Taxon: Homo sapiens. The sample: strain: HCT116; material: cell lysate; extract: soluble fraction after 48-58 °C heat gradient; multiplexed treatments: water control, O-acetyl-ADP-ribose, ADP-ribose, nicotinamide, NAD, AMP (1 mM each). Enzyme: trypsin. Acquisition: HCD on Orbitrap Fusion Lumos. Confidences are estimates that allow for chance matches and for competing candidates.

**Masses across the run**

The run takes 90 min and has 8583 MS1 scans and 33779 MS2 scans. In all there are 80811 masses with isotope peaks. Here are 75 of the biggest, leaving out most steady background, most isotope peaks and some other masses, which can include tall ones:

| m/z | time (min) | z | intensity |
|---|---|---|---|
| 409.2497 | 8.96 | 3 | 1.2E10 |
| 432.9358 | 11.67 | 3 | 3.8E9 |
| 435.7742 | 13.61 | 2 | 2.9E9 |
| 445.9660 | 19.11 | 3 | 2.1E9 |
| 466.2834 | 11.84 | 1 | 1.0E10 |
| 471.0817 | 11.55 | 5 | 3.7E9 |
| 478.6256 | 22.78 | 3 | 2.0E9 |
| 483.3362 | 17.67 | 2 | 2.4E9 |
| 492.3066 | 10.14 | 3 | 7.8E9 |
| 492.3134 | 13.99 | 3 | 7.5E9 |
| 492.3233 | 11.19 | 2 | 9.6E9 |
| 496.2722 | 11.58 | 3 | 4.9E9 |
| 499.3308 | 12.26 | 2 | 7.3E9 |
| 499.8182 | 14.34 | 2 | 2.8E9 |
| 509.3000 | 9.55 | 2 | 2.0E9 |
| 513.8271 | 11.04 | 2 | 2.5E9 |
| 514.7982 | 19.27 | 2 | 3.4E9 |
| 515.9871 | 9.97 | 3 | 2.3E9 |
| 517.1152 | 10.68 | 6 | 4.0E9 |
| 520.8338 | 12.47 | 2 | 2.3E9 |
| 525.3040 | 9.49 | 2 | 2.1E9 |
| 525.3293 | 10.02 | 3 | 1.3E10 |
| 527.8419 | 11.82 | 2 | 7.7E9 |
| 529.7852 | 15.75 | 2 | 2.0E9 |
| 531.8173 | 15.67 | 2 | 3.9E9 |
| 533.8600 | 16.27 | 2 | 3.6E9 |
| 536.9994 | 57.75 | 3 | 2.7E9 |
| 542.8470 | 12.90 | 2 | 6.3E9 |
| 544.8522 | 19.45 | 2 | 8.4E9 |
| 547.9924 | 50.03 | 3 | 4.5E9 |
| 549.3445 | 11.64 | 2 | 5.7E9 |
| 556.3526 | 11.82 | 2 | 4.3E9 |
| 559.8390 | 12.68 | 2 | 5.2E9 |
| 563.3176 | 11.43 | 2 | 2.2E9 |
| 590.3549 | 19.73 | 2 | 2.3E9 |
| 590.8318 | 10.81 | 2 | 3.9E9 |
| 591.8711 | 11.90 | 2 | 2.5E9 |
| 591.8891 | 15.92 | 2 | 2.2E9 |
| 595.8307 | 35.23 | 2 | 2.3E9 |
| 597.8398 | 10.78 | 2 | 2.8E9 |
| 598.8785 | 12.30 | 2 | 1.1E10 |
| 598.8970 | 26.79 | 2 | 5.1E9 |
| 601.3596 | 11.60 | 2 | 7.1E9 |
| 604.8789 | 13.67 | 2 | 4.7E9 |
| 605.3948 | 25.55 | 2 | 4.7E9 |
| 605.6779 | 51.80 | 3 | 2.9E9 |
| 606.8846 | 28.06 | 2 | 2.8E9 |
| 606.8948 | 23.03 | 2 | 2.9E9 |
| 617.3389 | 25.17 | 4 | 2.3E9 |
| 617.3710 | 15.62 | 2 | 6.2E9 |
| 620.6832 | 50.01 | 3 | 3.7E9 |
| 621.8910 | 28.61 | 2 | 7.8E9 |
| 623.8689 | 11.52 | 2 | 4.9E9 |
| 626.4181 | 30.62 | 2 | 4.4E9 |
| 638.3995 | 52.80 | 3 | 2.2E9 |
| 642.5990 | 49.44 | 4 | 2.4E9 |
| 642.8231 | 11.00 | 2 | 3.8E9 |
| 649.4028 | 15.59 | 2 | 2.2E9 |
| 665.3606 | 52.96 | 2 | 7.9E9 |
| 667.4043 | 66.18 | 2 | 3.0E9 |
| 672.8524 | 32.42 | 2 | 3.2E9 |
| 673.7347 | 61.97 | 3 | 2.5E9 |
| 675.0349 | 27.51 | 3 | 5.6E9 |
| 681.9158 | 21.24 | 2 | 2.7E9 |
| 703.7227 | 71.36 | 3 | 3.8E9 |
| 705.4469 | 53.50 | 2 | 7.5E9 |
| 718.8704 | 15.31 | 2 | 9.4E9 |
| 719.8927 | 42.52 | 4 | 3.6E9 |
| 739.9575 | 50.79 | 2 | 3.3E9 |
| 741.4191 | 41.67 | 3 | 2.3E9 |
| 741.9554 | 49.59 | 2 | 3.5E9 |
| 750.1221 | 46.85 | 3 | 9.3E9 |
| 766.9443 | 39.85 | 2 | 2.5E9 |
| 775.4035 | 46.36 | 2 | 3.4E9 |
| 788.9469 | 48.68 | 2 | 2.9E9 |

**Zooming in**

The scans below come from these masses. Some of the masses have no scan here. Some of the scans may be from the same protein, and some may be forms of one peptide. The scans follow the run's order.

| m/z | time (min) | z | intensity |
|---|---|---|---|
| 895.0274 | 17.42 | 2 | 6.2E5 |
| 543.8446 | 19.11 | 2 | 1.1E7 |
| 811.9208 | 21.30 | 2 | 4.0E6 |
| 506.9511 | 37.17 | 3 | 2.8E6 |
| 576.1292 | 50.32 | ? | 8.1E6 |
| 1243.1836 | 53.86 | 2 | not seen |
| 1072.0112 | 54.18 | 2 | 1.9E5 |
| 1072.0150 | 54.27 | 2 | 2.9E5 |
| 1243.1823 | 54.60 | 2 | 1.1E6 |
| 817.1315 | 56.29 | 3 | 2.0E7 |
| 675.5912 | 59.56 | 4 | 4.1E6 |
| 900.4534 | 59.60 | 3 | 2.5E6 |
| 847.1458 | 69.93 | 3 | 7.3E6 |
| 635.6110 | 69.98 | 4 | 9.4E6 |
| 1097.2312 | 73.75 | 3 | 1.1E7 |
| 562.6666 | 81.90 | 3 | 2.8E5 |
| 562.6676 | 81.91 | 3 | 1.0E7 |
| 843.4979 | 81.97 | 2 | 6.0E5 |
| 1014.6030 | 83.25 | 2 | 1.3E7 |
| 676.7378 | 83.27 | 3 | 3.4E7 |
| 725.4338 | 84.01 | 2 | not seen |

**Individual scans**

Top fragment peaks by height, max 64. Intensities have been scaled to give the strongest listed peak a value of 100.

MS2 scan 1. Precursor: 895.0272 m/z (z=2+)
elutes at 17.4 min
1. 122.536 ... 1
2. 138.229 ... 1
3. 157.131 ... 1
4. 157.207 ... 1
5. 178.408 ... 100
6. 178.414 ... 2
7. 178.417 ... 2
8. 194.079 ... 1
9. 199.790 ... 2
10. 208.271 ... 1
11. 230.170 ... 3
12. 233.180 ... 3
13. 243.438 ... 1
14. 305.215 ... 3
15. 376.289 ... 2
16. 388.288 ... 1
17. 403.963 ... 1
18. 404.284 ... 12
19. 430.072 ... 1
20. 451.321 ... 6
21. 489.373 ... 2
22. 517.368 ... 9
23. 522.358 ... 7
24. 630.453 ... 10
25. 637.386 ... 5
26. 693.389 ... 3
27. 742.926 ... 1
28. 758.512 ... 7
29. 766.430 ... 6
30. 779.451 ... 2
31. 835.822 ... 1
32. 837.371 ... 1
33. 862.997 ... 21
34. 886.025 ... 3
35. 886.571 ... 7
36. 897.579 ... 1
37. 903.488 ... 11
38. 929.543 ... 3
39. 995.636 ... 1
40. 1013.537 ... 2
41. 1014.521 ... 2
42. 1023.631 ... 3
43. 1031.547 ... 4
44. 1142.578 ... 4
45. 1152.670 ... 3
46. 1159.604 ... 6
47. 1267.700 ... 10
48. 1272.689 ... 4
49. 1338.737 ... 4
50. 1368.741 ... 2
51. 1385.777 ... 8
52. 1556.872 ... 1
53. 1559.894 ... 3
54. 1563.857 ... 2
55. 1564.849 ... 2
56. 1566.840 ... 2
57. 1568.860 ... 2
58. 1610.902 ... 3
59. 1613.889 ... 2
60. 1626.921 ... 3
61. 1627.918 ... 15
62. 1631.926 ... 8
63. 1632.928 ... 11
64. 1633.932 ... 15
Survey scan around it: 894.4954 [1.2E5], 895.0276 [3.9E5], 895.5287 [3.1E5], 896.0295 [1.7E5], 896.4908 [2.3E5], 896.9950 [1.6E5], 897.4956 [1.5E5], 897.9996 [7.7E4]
Peptide: [TMTpro]-VLIQQHEDAK[TMTpro] (99%)
Peak assignments: 305.215 tag ion, 376.289 a1, 404.284 b1, 451.321 y1, 489.373 a2, 517.368 b2, 522.358 y2, 630.453 b3, 637.386 y3, 693.389 y9^2+, 758.512 b4, 766.430 y4, 886.025 p-18^2+, 886.571 b5, 903.488 y5, 995.636 a6, 1013.537 y6-18, 1014.521 y6-17, 1023.631 b6, 1031.547 y6, 1142.578 y7-17, 1152.670 b7, 1159.604 y7, 1267.700 b8, 1272.689 y8, 1338.737 b9, 1368.741 y9-17, 1385.777 y9

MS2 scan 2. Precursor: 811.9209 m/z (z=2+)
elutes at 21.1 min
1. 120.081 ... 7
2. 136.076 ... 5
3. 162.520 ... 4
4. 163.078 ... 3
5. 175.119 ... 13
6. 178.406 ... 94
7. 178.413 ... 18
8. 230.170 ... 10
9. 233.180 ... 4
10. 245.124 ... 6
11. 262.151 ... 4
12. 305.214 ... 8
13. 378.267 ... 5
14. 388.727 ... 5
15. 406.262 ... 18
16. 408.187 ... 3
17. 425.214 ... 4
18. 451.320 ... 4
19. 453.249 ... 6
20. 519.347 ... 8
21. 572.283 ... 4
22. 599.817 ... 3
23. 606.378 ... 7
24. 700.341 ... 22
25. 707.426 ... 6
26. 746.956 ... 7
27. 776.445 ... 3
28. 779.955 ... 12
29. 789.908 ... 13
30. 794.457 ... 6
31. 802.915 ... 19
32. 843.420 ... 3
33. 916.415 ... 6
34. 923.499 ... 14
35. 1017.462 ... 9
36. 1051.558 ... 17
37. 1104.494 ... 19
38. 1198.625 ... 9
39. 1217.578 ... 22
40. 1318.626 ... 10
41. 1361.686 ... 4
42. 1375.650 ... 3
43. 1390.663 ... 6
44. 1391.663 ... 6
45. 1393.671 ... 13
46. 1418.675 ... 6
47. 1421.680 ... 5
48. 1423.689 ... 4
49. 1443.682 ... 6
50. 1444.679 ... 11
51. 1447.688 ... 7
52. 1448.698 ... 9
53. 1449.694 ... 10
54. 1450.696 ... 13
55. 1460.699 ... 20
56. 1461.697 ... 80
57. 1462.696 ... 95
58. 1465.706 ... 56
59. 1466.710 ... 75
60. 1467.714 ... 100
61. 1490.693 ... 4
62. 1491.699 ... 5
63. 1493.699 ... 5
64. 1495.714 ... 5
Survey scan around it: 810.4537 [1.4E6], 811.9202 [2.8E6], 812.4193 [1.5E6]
Peptide: [TMTpro]-TLSTSEQFYSR (99%)
Peak assignments: 120.081 F immonium, 136.076 Y immonium, 175.119 y1, 245.124 y2-17, 262.151 y2, 305.214 tag ion, 378.267 a1, 406.262 b1, 408.187 y3-17, 425.214 y3, 519.347 b2, 572.283 y4, 606.378 b3, 700.341 y5, 707.426 b4, 776.445 b5-18, 794.457 b5, 802.915 p-18^2+, 916.415 y7, 923.499 b6, 1017.462 y8, 1051.558 b7, 1104.494 y9, 1198.625 b8, 1217.578 y10, 1361.686 b9

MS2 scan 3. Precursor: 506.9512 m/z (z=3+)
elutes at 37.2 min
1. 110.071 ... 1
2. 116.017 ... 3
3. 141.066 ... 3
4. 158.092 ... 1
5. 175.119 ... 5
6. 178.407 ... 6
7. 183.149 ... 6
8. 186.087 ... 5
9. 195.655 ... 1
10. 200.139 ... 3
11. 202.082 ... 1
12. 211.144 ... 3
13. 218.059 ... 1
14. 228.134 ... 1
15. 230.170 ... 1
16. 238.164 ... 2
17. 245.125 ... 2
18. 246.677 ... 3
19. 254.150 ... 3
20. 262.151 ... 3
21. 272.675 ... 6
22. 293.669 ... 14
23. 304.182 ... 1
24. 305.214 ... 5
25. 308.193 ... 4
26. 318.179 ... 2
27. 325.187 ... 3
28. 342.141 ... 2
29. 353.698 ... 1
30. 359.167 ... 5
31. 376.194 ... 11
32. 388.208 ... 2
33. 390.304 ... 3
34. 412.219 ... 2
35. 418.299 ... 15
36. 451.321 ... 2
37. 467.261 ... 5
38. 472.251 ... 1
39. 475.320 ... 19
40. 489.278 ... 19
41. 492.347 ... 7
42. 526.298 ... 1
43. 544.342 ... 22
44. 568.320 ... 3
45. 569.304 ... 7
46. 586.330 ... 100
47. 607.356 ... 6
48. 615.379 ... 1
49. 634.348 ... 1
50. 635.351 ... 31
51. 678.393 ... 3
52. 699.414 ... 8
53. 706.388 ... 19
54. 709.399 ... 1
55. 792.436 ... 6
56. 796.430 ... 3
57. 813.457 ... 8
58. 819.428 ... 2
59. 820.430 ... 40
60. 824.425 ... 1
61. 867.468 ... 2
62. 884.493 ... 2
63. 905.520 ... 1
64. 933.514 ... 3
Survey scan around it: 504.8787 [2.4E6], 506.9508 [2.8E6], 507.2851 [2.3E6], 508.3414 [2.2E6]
Peptide: [TMTpro]-LGC[Carbamidomethyl]ANLPLNSR (99%)
Peak assignments: 158.092 y1-17, 175.119 y1, 183.149 int(LP-28), 186.087 int(AN), 200.139 int(NL-28), 202.082 int(NS), 211.144 int(LP), 218.059 int(GC[Carbamidomethyl]), 228.134 int(NL), 245.125 y2-17, 262.151 y2, 293.669 y5^2+, 305.214 tag ion, 325.187 int(NLP), 359.167 y3-17, 376.194 y3, 390.304 a1, 412.219 int(PLNS), 418.299 b1, 472.251 y4-17, 475.320 b2, 489.278 y4, 568.320 y5-18, 569.304 y5-17, 586.330 y5, 607.356 a3, 635.351 b3, 678.393 a4, 699.414 y6, 706.388 b4, 792.436 a5, 796.430 y7-17, 813.457 y7, 820.430 b5, 867.468 y8-17, 884.493 y8, 905.520 a6, 933.514 b6

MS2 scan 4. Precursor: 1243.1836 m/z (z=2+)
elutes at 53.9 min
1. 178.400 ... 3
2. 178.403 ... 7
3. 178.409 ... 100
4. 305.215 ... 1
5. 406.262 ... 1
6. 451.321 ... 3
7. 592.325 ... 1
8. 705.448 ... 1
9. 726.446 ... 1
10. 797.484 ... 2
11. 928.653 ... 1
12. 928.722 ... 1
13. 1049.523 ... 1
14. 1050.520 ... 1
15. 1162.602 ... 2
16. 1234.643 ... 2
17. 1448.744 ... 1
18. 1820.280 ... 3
Peptide: [TMTpro]-TGESQNQLAVDQIAFQK[TMTpro] (90%)
Peak assignments: 305.215 tag ion, 406.262 b1, 451.321 y1, 592.325 b3, 726.446 y3, 797.484 y4, 1049.523 b7, 1050.520 b7 isotope, 1162.602 b8

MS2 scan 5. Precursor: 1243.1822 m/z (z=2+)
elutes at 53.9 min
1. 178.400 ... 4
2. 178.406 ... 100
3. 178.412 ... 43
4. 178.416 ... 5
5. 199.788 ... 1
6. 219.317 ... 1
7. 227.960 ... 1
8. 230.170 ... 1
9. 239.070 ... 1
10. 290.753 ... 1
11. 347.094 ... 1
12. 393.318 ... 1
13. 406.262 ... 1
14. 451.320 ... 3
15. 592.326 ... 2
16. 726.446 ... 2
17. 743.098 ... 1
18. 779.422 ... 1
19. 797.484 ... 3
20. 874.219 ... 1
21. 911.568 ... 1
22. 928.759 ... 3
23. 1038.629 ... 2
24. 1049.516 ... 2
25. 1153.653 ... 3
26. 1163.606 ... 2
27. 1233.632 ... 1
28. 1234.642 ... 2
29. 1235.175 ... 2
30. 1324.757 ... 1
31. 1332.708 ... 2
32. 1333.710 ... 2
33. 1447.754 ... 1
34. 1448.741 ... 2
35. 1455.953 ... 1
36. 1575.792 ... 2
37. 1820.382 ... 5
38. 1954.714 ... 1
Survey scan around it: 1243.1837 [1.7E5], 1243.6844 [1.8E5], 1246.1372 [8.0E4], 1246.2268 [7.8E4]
The same precursor as scan 4 and at about the same time. The peaks in common include that scan's b1, b3, b7, y1, y3 and y4.
Peptide: [TMTpro]-TGESQNQLAVDQIAFQK[TMTpro] (90%)
Peak assignments: 406.262 b1, 451.320 y1, 592.326 b3, 726.446 y3, 797.484 y4, 1038.629 y6, 1049.516 b7, 1153.653 y7, 1233.632 b9, 1234.642 b9 isotope, 1332.708 b10, 1333.710 b10 isotope, 1575.792 b12

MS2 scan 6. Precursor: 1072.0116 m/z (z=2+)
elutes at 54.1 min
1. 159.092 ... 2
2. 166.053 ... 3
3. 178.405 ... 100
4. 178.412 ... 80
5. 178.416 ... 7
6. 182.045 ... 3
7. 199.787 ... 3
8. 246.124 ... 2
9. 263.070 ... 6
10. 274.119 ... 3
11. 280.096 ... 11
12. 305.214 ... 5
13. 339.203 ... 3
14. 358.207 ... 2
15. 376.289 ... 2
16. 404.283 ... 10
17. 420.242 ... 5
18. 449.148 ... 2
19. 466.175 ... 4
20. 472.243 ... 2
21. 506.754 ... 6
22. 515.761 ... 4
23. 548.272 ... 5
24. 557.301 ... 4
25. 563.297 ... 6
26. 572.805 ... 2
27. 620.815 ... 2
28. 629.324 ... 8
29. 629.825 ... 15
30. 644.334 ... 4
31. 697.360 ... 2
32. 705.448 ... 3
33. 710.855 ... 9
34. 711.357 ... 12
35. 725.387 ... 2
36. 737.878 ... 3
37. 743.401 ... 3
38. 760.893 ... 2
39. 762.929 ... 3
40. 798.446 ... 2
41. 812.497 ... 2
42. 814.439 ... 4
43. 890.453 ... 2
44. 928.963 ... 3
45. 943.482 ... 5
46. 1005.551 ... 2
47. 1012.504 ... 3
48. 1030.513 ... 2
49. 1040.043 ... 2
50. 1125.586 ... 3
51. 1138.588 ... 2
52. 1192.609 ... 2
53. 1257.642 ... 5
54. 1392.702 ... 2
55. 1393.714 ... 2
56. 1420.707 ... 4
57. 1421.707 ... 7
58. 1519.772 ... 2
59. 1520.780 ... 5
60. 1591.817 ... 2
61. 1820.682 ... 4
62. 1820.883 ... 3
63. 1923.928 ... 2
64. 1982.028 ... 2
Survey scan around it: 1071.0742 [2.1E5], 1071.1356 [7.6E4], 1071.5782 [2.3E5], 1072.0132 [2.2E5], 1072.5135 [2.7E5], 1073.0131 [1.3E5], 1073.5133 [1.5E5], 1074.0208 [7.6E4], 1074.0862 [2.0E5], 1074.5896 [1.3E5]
Peptide: [TMTpro]-DHSVAESLNYVASWNM[Oxidation] (99%)
Peak assignments: 159.092 W immonium, 166.053 y1, 263.070 y2-17, 280.096 y2, 305.214 tag ion, 420.242 b1, 449.148 y3-17, 466.175 y3, 557.301 b2, 563.297 b8-18^2+, 620.815 b9-17^2+, 629.324 b9^2+, 644.334 b3, 710.855 b10^2+, 711.357 b10^2+ isotope, 725.387 b4-18, 743.401 b4, 814.439 b5, 943.482 b6, 1012.504 b7-18, 1030.513 b7, 1125.586 b8-18, 1257.642 b9, 1392.702 a10, 1393.714 a10 isotope, 1420.707 b10, 1421.707 b10 isotope, 1519.772 b11

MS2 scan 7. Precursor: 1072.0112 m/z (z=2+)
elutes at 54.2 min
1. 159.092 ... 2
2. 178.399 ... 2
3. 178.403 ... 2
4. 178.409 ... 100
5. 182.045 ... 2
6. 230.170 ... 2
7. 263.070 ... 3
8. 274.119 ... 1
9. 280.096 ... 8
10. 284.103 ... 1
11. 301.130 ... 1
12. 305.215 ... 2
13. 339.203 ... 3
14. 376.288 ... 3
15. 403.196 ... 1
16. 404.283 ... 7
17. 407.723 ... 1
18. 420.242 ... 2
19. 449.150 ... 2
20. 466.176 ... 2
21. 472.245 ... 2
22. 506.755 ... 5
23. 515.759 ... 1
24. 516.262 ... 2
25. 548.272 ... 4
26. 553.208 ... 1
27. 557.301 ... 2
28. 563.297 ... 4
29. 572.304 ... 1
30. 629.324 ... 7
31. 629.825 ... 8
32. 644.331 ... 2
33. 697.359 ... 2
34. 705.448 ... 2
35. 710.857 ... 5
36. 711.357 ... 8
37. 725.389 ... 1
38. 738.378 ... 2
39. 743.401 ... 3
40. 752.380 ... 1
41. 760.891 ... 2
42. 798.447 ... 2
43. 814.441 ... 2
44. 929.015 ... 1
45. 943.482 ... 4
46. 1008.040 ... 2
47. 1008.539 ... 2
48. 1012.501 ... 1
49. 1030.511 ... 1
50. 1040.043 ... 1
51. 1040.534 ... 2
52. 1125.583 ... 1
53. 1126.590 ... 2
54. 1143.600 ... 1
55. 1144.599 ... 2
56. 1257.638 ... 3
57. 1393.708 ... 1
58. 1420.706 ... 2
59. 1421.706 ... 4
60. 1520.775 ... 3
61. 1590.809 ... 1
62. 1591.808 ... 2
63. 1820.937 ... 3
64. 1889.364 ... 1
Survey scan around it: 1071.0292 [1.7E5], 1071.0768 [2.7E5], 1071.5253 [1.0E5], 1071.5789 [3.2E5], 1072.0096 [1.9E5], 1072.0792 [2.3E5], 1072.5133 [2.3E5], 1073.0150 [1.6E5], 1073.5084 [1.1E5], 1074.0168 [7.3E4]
Same precursor as scan 6 and at about the same time. Recurring here: scan 6's b6, b7, b9, b9^2+, b10, b10^2+, y2 and y3.
Peptide: [TMTpro]-DHSVAESLNYVASWNM[Oxidation] (99%)
Peak assignments: 159.092 W immonium, 263.070 y2-17, 280.096 y2, 305.215 tag ion, 420.242 b1, 449.150 y3-17, 466.176 y3, 553.208 y4, 557.301 b2, 563.297 b8-18^2+, 572.304 b8^2+, 629.324 b9^2+, 629.825 b9^2+ isotope, 644.331 b3, 710.857 b10^2+, 711.357 b10^2+ isotope, 725.389 b4-18, 743.401 b4, 814.441 b5, 943.482 b6, 1012.501 b7-18, 1030.511 b7, 1125.583 b8-18, 1126.590 b8-18 isotope, 1143.600 b8, 1257.638 b9, 1420.706 b10, 1421.706 b10 isotope, 1590.809 b12, 1591.808 b12 isotope

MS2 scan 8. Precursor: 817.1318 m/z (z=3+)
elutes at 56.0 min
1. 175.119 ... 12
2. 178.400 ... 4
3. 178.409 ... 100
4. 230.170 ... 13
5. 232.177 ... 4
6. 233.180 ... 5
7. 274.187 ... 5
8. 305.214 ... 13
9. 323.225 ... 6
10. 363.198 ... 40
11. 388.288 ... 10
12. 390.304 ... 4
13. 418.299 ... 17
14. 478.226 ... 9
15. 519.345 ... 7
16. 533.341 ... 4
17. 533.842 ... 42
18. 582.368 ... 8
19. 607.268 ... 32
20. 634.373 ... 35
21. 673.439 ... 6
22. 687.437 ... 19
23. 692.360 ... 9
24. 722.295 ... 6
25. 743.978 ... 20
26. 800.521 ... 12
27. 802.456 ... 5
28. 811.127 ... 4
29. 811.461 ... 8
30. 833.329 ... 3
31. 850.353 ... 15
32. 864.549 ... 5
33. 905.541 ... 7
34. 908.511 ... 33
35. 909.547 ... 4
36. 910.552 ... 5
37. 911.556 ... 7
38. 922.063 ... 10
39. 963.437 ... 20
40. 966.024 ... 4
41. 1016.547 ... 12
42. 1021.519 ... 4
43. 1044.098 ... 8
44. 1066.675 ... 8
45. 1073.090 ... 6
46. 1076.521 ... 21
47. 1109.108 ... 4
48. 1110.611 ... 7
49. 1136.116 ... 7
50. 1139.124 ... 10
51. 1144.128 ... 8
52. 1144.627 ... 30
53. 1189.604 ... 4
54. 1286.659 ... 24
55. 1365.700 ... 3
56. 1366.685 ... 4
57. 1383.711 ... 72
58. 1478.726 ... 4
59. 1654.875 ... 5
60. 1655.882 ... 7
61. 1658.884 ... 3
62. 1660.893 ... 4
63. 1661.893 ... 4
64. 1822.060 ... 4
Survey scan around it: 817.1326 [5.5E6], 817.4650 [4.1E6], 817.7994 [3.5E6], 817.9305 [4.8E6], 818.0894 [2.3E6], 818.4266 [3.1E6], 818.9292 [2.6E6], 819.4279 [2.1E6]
Peptide: [TMTpro]-LTDK[TMTpro]PPLLIQDEDSTR (99%)
Peak assignments: 175.119 y1, 305.214 tag ion, 363.198 y3, 390.304 a1, 418.299 b1, 478.226 y4, 519.345 b2, 533.842 b4^2+, 582.368 b5^2+, 607.268 y5, 634.373 b3, 687.437 b7^2+, 692.360 y12^2+, 722.295 y6, 743.978 b8^2+, 800.521 b9^2+, 811.127 p-18^3+, 811.461 p-17^3+, 833.329 y7-17, 850.353 y7, 864.549 b10^2+, 908.511 y13^2+, 922.063 b11^2+, 963.437 y8, 966.024 y14^2+, 1016.547 y15^2+, 1044.098 b13^2+, 1066.675 b4, 1076.521 y9, 1189.604 y10, 1286.659 y11, 1365.700 y12-18, 1366.685 y12-17, 1383.711 y12

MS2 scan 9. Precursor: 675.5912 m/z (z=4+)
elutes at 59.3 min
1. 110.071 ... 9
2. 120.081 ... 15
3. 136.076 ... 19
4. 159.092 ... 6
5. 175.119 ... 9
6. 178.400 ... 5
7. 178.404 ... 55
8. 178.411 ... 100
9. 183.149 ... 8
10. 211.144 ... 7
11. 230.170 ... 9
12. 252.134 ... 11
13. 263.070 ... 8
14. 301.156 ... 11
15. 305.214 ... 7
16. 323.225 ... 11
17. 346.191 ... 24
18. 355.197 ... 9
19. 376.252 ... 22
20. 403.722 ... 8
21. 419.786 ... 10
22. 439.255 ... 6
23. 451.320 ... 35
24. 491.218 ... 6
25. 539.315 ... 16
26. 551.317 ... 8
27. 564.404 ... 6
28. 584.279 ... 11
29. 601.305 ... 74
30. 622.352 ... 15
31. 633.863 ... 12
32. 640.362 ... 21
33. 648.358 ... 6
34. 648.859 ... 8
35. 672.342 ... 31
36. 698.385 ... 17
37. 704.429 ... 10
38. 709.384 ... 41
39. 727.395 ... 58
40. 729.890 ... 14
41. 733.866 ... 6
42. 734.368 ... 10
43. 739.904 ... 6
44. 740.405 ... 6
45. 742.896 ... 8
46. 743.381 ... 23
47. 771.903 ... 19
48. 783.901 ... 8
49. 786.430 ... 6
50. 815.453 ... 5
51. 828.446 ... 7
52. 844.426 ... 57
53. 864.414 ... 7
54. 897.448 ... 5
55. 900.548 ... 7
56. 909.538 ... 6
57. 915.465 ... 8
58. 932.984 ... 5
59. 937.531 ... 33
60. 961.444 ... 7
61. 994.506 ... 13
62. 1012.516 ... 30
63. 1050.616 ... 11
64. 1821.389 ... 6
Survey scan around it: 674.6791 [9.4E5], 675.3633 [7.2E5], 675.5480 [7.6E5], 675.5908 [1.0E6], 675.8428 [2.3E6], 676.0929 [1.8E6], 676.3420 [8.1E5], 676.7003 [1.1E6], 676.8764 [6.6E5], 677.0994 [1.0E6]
Peptide: [TMTpro]-AYTSPLIDM[Oxidation]FNNPATAAPNSQR (99%)
Peak assignments: 120.081 F immonium, 136.076 Y immonium, 175.119 y1, 183.149 int(PL-28), 211.144 int(PL), 263.070 int(DM[Oxidation]), 301.156 y5^2+, 305.214 tag ion, 376.252 b1, 439.255 int(PLID), 539.315 b2, 584.279 y5-17, 601.305 y5, 622.352 b3-18, 640.362 b3, 672.342 y6, 709.384 b4-18, 727.395 b4, 743.381 y7, 844.426 y8, 897.448 y9-18, 909.538 a6, 915.465 y9, 937.531 b6, 994.506 y10-18, 1012.516 y10, 1050.616 b7

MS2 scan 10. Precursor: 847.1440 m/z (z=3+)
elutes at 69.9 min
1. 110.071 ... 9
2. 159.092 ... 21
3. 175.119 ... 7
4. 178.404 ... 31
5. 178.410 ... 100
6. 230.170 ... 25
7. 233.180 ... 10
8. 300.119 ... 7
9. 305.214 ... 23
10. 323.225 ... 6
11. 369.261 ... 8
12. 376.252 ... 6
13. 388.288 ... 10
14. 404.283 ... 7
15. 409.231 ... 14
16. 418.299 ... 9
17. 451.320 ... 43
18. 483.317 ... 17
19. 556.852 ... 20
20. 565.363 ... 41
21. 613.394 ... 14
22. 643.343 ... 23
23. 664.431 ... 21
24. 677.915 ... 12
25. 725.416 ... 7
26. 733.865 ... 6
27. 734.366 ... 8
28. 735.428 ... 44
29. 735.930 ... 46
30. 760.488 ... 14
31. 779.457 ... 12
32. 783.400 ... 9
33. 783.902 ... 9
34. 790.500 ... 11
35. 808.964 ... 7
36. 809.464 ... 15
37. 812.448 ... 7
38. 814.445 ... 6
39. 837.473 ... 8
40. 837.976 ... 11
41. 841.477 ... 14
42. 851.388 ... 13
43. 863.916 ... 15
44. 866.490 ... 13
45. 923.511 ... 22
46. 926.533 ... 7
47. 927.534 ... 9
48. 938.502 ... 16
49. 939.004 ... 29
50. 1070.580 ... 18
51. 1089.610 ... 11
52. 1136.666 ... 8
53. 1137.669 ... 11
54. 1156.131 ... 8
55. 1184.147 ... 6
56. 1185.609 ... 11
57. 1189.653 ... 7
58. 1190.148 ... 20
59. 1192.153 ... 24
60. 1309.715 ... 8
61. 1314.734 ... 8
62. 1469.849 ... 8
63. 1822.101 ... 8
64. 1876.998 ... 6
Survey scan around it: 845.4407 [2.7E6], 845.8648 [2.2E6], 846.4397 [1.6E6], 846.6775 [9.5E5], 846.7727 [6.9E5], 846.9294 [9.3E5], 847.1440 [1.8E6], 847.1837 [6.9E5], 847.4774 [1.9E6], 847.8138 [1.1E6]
Peptide: [TMTpro]-K[TMTpro]VEFLEDFGSDVNK[TMTpro] (99%)
Peak assignments: 305.214 tag ion, 369.261 b1^2+, 451.320 y1, 483.317 b3^2+, 556.852 b4^2+, 565.363 y2, 613.394 b5^2+, 664.431 y3, 677.915 b6^2+, 735.428 b7^2+, 735.930 b7^2+ isotope, 779.457 y4, 808.964 b8^2+, 837.473 b9^2+, 837.976 b9^2+ isotope, 841.477 p-17^3+, 866.490 y5, 923.511 y6, 938.502 b11^2+, 939.004 b11^2+ isotope, 1070.580 y7, 1185.609 y8, 1469.849 b7

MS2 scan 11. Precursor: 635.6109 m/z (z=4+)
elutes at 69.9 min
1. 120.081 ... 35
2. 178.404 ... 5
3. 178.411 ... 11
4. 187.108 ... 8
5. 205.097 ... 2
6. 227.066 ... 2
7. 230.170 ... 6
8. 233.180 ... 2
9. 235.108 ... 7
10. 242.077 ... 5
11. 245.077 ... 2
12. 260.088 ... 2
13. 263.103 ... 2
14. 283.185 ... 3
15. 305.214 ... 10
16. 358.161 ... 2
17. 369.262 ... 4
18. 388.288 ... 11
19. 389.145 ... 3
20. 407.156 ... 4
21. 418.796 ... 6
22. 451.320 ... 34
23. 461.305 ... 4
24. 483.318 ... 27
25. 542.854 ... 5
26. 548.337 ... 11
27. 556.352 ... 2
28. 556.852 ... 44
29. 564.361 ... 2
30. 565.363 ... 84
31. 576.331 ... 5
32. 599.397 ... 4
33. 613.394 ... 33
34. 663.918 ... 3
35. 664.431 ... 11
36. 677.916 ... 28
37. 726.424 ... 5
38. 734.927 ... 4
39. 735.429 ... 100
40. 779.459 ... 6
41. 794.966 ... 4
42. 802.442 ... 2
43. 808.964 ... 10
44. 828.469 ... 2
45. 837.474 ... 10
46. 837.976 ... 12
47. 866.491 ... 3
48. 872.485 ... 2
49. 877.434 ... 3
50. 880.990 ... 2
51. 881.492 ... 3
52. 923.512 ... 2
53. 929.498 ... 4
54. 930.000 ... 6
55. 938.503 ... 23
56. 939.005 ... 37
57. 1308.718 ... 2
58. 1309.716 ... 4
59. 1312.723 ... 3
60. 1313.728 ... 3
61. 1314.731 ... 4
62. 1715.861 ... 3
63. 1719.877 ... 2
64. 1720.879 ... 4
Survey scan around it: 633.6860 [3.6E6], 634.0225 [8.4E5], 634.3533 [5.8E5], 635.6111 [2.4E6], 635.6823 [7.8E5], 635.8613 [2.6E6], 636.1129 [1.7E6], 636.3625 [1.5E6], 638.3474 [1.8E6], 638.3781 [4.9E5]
The same neutral mass as scan 10, at another charge and at about the same time. The peaks in common include that scan's b9^2+, b11^2+, y1, y2, y3, y4, y5 and y6.
Peptide: [TMTpro]-K[TMTpro]VEFLEDFGSDVNK[TMTpro] (99%)
Peak assignments: 120.081 F immonium, 205.097 int(FG), 227.066 int(ED-18), 235.108 int(DF-28), 242.077 int(GSD-18), 245.077 int(ED), 260.088 int(GSD), 263.103 int(DF), 283.185 y2^2+, 305.214 tag ion, 358.161 int(LED), 369.262 b1^2+, 407.156 int(DFGS), 418.796 b2^2+, 451.320 y1, 483.318 b3^2+, 548.337 y2-17, 556.852 b4^2+, 565.363 y2, 613.394 b5^2+, 664.431 y3, 677.916 b6^2+, 726.424 b7-18^2+, 735.429 b7^2+, 779.459 y4, 808.964 b8^2+, 828.469 b9-18^2+, 837.474 b9^2+, 837.976 b9^2+ isotope, 866.491 y5, 880.990 b10^2+, 881.492 b10^2+ isotope, 923.512 y6, 929.498 b11-18^2+, 930.000 b11-18^2+ isotope, 938.503 b11^2+, 939.005 b11^2+ isotope

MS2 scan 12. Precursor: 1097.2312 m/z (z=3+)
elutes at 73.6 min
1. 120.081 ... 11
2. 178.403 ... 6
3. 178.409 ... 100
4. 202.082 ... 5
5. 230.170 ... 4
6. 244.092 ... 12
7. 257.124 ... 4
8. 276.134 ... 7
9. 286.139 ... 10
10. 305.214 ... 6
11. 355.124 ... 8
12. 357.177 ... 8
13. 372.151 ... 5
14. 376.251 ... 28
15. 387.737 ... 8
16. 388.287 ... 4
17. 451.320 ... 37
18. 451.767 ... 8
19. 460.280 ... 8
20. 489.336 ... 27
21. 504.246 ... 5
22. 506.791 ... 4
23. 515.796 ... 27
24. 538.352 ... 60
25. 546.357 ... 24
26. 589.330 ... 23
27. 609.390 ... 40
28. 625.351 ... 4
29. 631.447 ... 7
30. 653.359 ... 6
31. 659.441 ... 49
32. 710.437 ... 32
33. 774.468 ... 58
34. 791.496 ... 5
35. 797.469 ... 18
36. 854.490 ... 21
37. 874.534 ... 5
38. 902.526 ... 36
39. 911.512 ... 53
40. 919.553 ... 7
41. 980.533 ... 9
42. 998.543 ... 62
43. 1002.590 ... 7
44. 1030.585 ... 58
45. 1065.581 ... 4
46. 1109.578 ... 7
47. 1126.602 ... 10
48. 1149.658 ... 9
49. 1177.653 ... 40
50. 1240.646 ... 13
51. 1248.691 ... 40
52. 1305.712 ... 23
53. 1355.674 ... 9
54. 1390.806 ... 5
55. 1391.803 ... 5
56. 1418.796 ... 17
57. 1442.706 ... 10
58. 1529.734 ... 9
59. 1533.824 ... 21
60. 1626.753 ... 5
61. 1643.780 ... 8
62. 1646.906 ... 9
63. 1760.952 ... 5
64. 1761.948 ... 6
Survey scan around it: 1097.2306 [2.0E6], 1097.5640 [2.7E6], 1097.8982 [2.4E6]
Peptide: [TMTpro]-ALGLDQQFAGLDLNSSDNQSGGSTASK[TMTpro] (99%)
Peak assignments: 120.081 F immonium, 202.082 int(NS), 244.092 int(DQ), 257.124 int(QQ), 276.134 int(QF), 286.139 int(GLD), 305.214 tag ion, 357.177 int(LDQ), 372.151 int(DQQ), 376.251 b1, 451.320 y1, 489.336 b2, 538.352 y2, 546.357 b3, 609.390 y3, 631.447 a4, 659.441 b4, 710.437 y4, 774.468 b5, 797.469 y5, 854.490 y6, 874.534 a6, 902.526 b6, 911.512 y7, 980.533 y8-18, 998.543 y8, 1002.590 a7, 1030.585 b7, 1109.578 y9-17, 1126.602 y9, 1149.658 a8, 1177.653 b8, 1240.646 y10, 1248.691 b9, 1305.712 b10, 1355.674 y11, 1390.806 a11, 1391.803 a11 isotope, 1418.796 b11, 1442.706 y12, 1529.734 y13, 1533.824 b12, 1626.753 y14-17, 1643.780 y14, 1646.906 b13, 1760.952 b14, 1761.948 b14 isotope

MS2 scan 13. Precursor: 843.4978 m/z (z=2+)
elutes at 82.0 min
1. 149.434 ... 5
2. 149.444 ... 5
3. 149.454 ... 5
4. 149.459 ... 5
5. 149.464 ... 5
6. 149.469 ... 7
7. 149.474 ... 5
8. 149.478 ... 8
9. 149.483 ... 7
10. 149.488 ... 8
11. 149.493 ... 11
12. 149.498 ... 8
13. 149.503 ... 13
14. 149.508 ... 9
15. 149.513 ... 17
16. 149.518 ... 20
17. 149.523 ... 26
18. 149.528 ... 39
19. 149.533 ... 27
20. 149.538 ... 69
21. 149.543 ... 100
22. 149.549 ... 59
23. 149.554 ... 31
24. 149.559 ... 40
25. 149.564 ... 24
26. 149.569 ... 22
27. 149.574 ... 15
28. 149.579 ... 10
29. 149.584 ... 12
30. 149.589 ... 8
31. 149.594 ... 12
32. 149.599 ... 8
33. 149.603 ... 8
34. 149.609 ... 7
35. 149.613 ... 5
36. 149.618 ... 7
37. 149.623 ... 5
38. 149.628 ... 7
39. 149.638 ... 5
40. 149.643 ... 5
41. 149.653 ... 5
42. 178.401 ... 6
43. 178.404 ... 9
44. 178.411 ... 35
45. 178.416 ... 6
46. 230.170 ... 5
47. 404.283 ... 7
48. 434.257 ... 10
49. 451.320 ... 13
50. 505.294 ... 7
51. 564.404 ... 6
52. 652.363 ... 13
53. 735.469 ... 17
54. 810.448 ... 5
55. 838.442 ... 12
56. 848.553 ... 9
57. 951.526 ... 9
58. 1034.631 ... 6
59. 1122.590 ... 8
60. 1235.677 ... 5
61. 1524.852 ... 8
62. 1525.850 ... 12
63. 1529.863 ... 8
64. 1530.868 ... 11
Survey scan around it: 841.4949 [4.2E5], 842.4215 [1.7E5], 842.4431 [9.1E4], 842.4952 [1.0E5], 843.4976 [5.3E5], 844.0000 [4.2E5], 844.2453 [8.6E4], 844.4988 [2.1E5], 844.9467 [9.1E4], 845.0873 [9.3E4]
Peptide: [TMTpro]-EAFWLGNLK[TMTpro] (90%)
Peak assignments: 434.257 b1, 451.320 y1, 505.294 b2, 564.404 y2, 652.363 b3, 735.469 y4, 810.448 a4, 838.442 b4, 848.553 y5, 951.526 b5, 1034.631 y6, 1122.590 b7, 1235.677 b8

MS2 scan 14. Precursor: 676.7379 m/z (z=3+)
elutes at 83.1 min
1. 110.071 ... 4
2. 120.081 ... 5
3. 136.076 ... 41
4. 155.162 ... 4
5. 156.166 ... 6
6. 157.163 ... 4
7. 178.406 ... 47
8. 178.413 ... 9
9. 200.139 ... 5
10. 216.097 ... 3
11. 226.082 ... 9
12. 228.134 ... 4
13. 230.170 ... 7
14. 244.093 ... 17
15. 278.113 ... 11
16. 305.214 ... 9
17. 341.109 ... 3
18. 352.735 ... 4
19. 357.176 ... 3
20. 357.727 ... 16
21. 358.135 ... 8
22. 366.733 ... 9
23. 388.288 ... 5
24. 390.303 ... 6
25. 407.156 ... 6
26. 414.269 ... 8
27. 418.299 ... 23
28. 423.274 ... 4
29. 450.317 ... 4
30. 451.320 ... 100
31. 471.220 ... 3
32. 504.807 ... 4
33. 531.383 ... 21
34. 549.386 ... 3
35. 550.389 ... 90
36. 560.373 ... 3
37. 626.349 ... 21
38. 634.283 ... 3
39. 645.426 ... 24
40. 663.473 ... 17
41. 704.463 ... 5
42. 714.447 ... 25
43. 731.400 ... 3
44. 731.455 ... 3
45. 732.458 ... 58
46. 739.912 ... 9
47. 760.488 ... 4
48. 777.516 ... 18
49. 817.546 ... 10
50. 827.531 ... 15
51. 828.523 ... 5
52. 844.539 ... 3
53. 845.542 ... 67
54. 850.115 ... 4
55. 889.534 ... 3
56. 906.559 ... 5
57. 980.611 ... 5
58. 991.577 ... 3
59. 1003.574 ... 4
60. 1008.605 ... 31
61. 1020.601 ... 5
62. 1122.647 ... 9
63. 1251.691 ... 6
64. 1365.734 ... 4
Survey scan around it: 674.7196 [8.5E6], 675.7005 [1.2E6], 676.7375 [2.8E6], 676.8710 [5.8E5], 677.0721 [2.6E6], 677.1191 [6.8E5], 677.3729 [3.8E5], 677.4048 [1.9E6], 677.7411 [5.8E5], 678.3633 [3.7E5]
Peptide: [TMTpro]-ILNSLYNENLVK[TMTpro] (99%)
Peak assignments: 136.076 Y immonium, 200.139 int(LN-28), 216.097 int(NE-28), 226.082 int(NE-18), 228.134 int(LN), 244.093 int(NE), 278.113 int(YN), 305.214 tag ion, 357.176 int(ENL), 358.135 int(NEN), 390.303 a1, 407.156 int(YNE), 418.299 b1, 451.320 y1, 471.220 int(NENL), 531.383 b2, 550.389 y2, 645.426 b3, 663.473 y3, 704.463 a4, 714.447 b4-18, 732.458 b4, 760.488 y4-17, 777.516 y4, 817.546 a5, 827.531 b5-18, 828.523 b5-17, 845.542 b5, 889.534 y5-17, 906.559 y5, 980.611 a6, 991.577 b6-17, 1003.574 y6-17, 1008.605 b6, 1020.601 y6, 1122.647 b7, 1251.691 b8, 1365.734 b9

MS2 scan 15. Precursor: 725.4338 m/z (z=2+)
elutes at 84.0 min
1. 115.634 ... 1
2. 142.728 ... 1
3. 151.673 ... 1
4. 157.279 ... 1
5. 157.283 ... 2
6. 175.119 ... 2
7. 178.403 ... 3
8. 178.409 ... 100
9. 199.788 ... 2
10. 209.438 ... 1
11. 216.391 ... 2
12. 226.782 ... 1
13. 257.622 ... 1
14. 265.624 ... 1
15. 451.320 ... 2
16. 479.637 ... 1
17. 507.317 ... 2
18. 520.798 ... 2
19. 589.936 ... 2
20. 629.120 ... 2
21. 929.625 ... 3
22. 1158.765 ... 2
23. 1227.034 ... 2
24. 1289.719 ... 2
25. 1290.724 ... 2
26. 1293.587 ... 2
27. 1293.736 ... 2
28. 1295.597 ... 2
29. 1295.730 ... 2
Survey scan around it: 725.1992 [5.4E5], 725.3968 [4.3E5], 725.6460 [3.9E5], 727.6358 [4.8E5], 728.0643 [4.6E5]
Peptide: not identified

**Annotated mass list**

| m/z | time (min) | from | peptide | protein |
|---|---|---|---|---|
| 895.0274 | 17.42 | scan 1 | [TMTpro]-VLIQQHEDAK[TMTpro] | SHROOM2 |
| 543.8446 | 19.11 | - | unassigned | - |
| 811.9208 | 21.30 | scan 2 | [TMTpro]-TLSTSEQFYSR | SHROOM2 |
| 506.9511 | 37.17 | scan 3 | [TMTpro]-LGC[Carbamidomethyl]ANLPLNSR | WNT16 |
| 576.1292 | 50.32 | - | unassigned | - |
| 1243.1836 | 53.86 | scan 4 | [TMTpro]-TGESQNQLAVDQIAFQK[TMTpro] | FANCD2 |
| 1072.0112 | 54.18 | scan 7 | [TMTpro]-DHSVAESLNYVASWNM[Oxidation] | ECH1 |
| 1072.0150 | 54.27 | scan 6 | [TMTpro]-DHSVAESLNYVASWNM[Oxidation] | ECH1 |
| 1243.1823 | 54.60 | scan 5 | [TMTpro]-TGESQNQLAVDQIAFQK[TMTpro] | FANCD2 |
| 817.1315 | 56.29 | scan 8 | [TMTpro]-LTDK[TMTpro]PPLLIQDEDSTR | SHROOM2 |
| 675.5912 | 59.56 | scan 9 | [TMTpro]-AYTSPLIDM[Oxidation]FNNPATAAPNSQR | BAIAP2L1 |
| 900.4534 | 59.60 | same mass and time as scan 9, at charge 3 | [TMTpro]-AYTSPLIDM[Oxidation]FNNPATAAPNSQR | BAIAP2L1 |
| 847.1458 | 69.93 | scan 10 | [TMTpro]-K[TMTpro]VEFLEDFGSDVNK[TMTpro] | PRPF39 |
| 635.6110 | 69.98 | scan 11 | [TMTpro]-K[TMTpro]VEFLEDFGSDVNK[TMTpro] | PRPF39 |
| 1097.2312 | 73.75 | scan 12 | [TMTpro]-ALGLDQQFAGLDLNSSDNQSGGSTASK[TMTpro] | DDX3X |
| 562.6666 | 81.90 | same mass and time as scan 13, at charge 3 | [TMTpro]-EAFWLGNLK[TMTpro] | FANCD2 |
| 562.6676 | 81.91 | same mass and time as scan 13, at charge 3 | [TMTpro]-EAFWLGNLK[TMTpro] | FANCD2 |
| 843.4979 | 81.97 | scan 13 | [TMTpro]-EAFWLGNLK[TMTpro] | FANCD2 |
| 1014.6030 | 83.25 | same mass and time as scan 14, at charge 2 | [TMTpro]-ILNSLYNENLVK[TMTpro] | BZW1 |
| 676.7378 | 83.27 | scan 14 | [TMTpro]-ILNSLYNENLVK[TMTpro] | BZW1 |
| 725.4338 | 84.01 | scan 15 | unassigned | - |

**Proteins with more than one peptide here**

- Scans 1, 2 and 8: 3 peptides of Protein Shroom2 (SHROOM2, Q13796). These scans cover residues 1181-1196, 1249-1259 and 1537-1546 of its 1616 residues.
- Scans 4, 5 and 13: 2 peptides of Fanconi anemia group D2 protein (FANCD2, Q9BXW9). These scans cover residues 61-77 and 1382-1390 of its 1451 residues.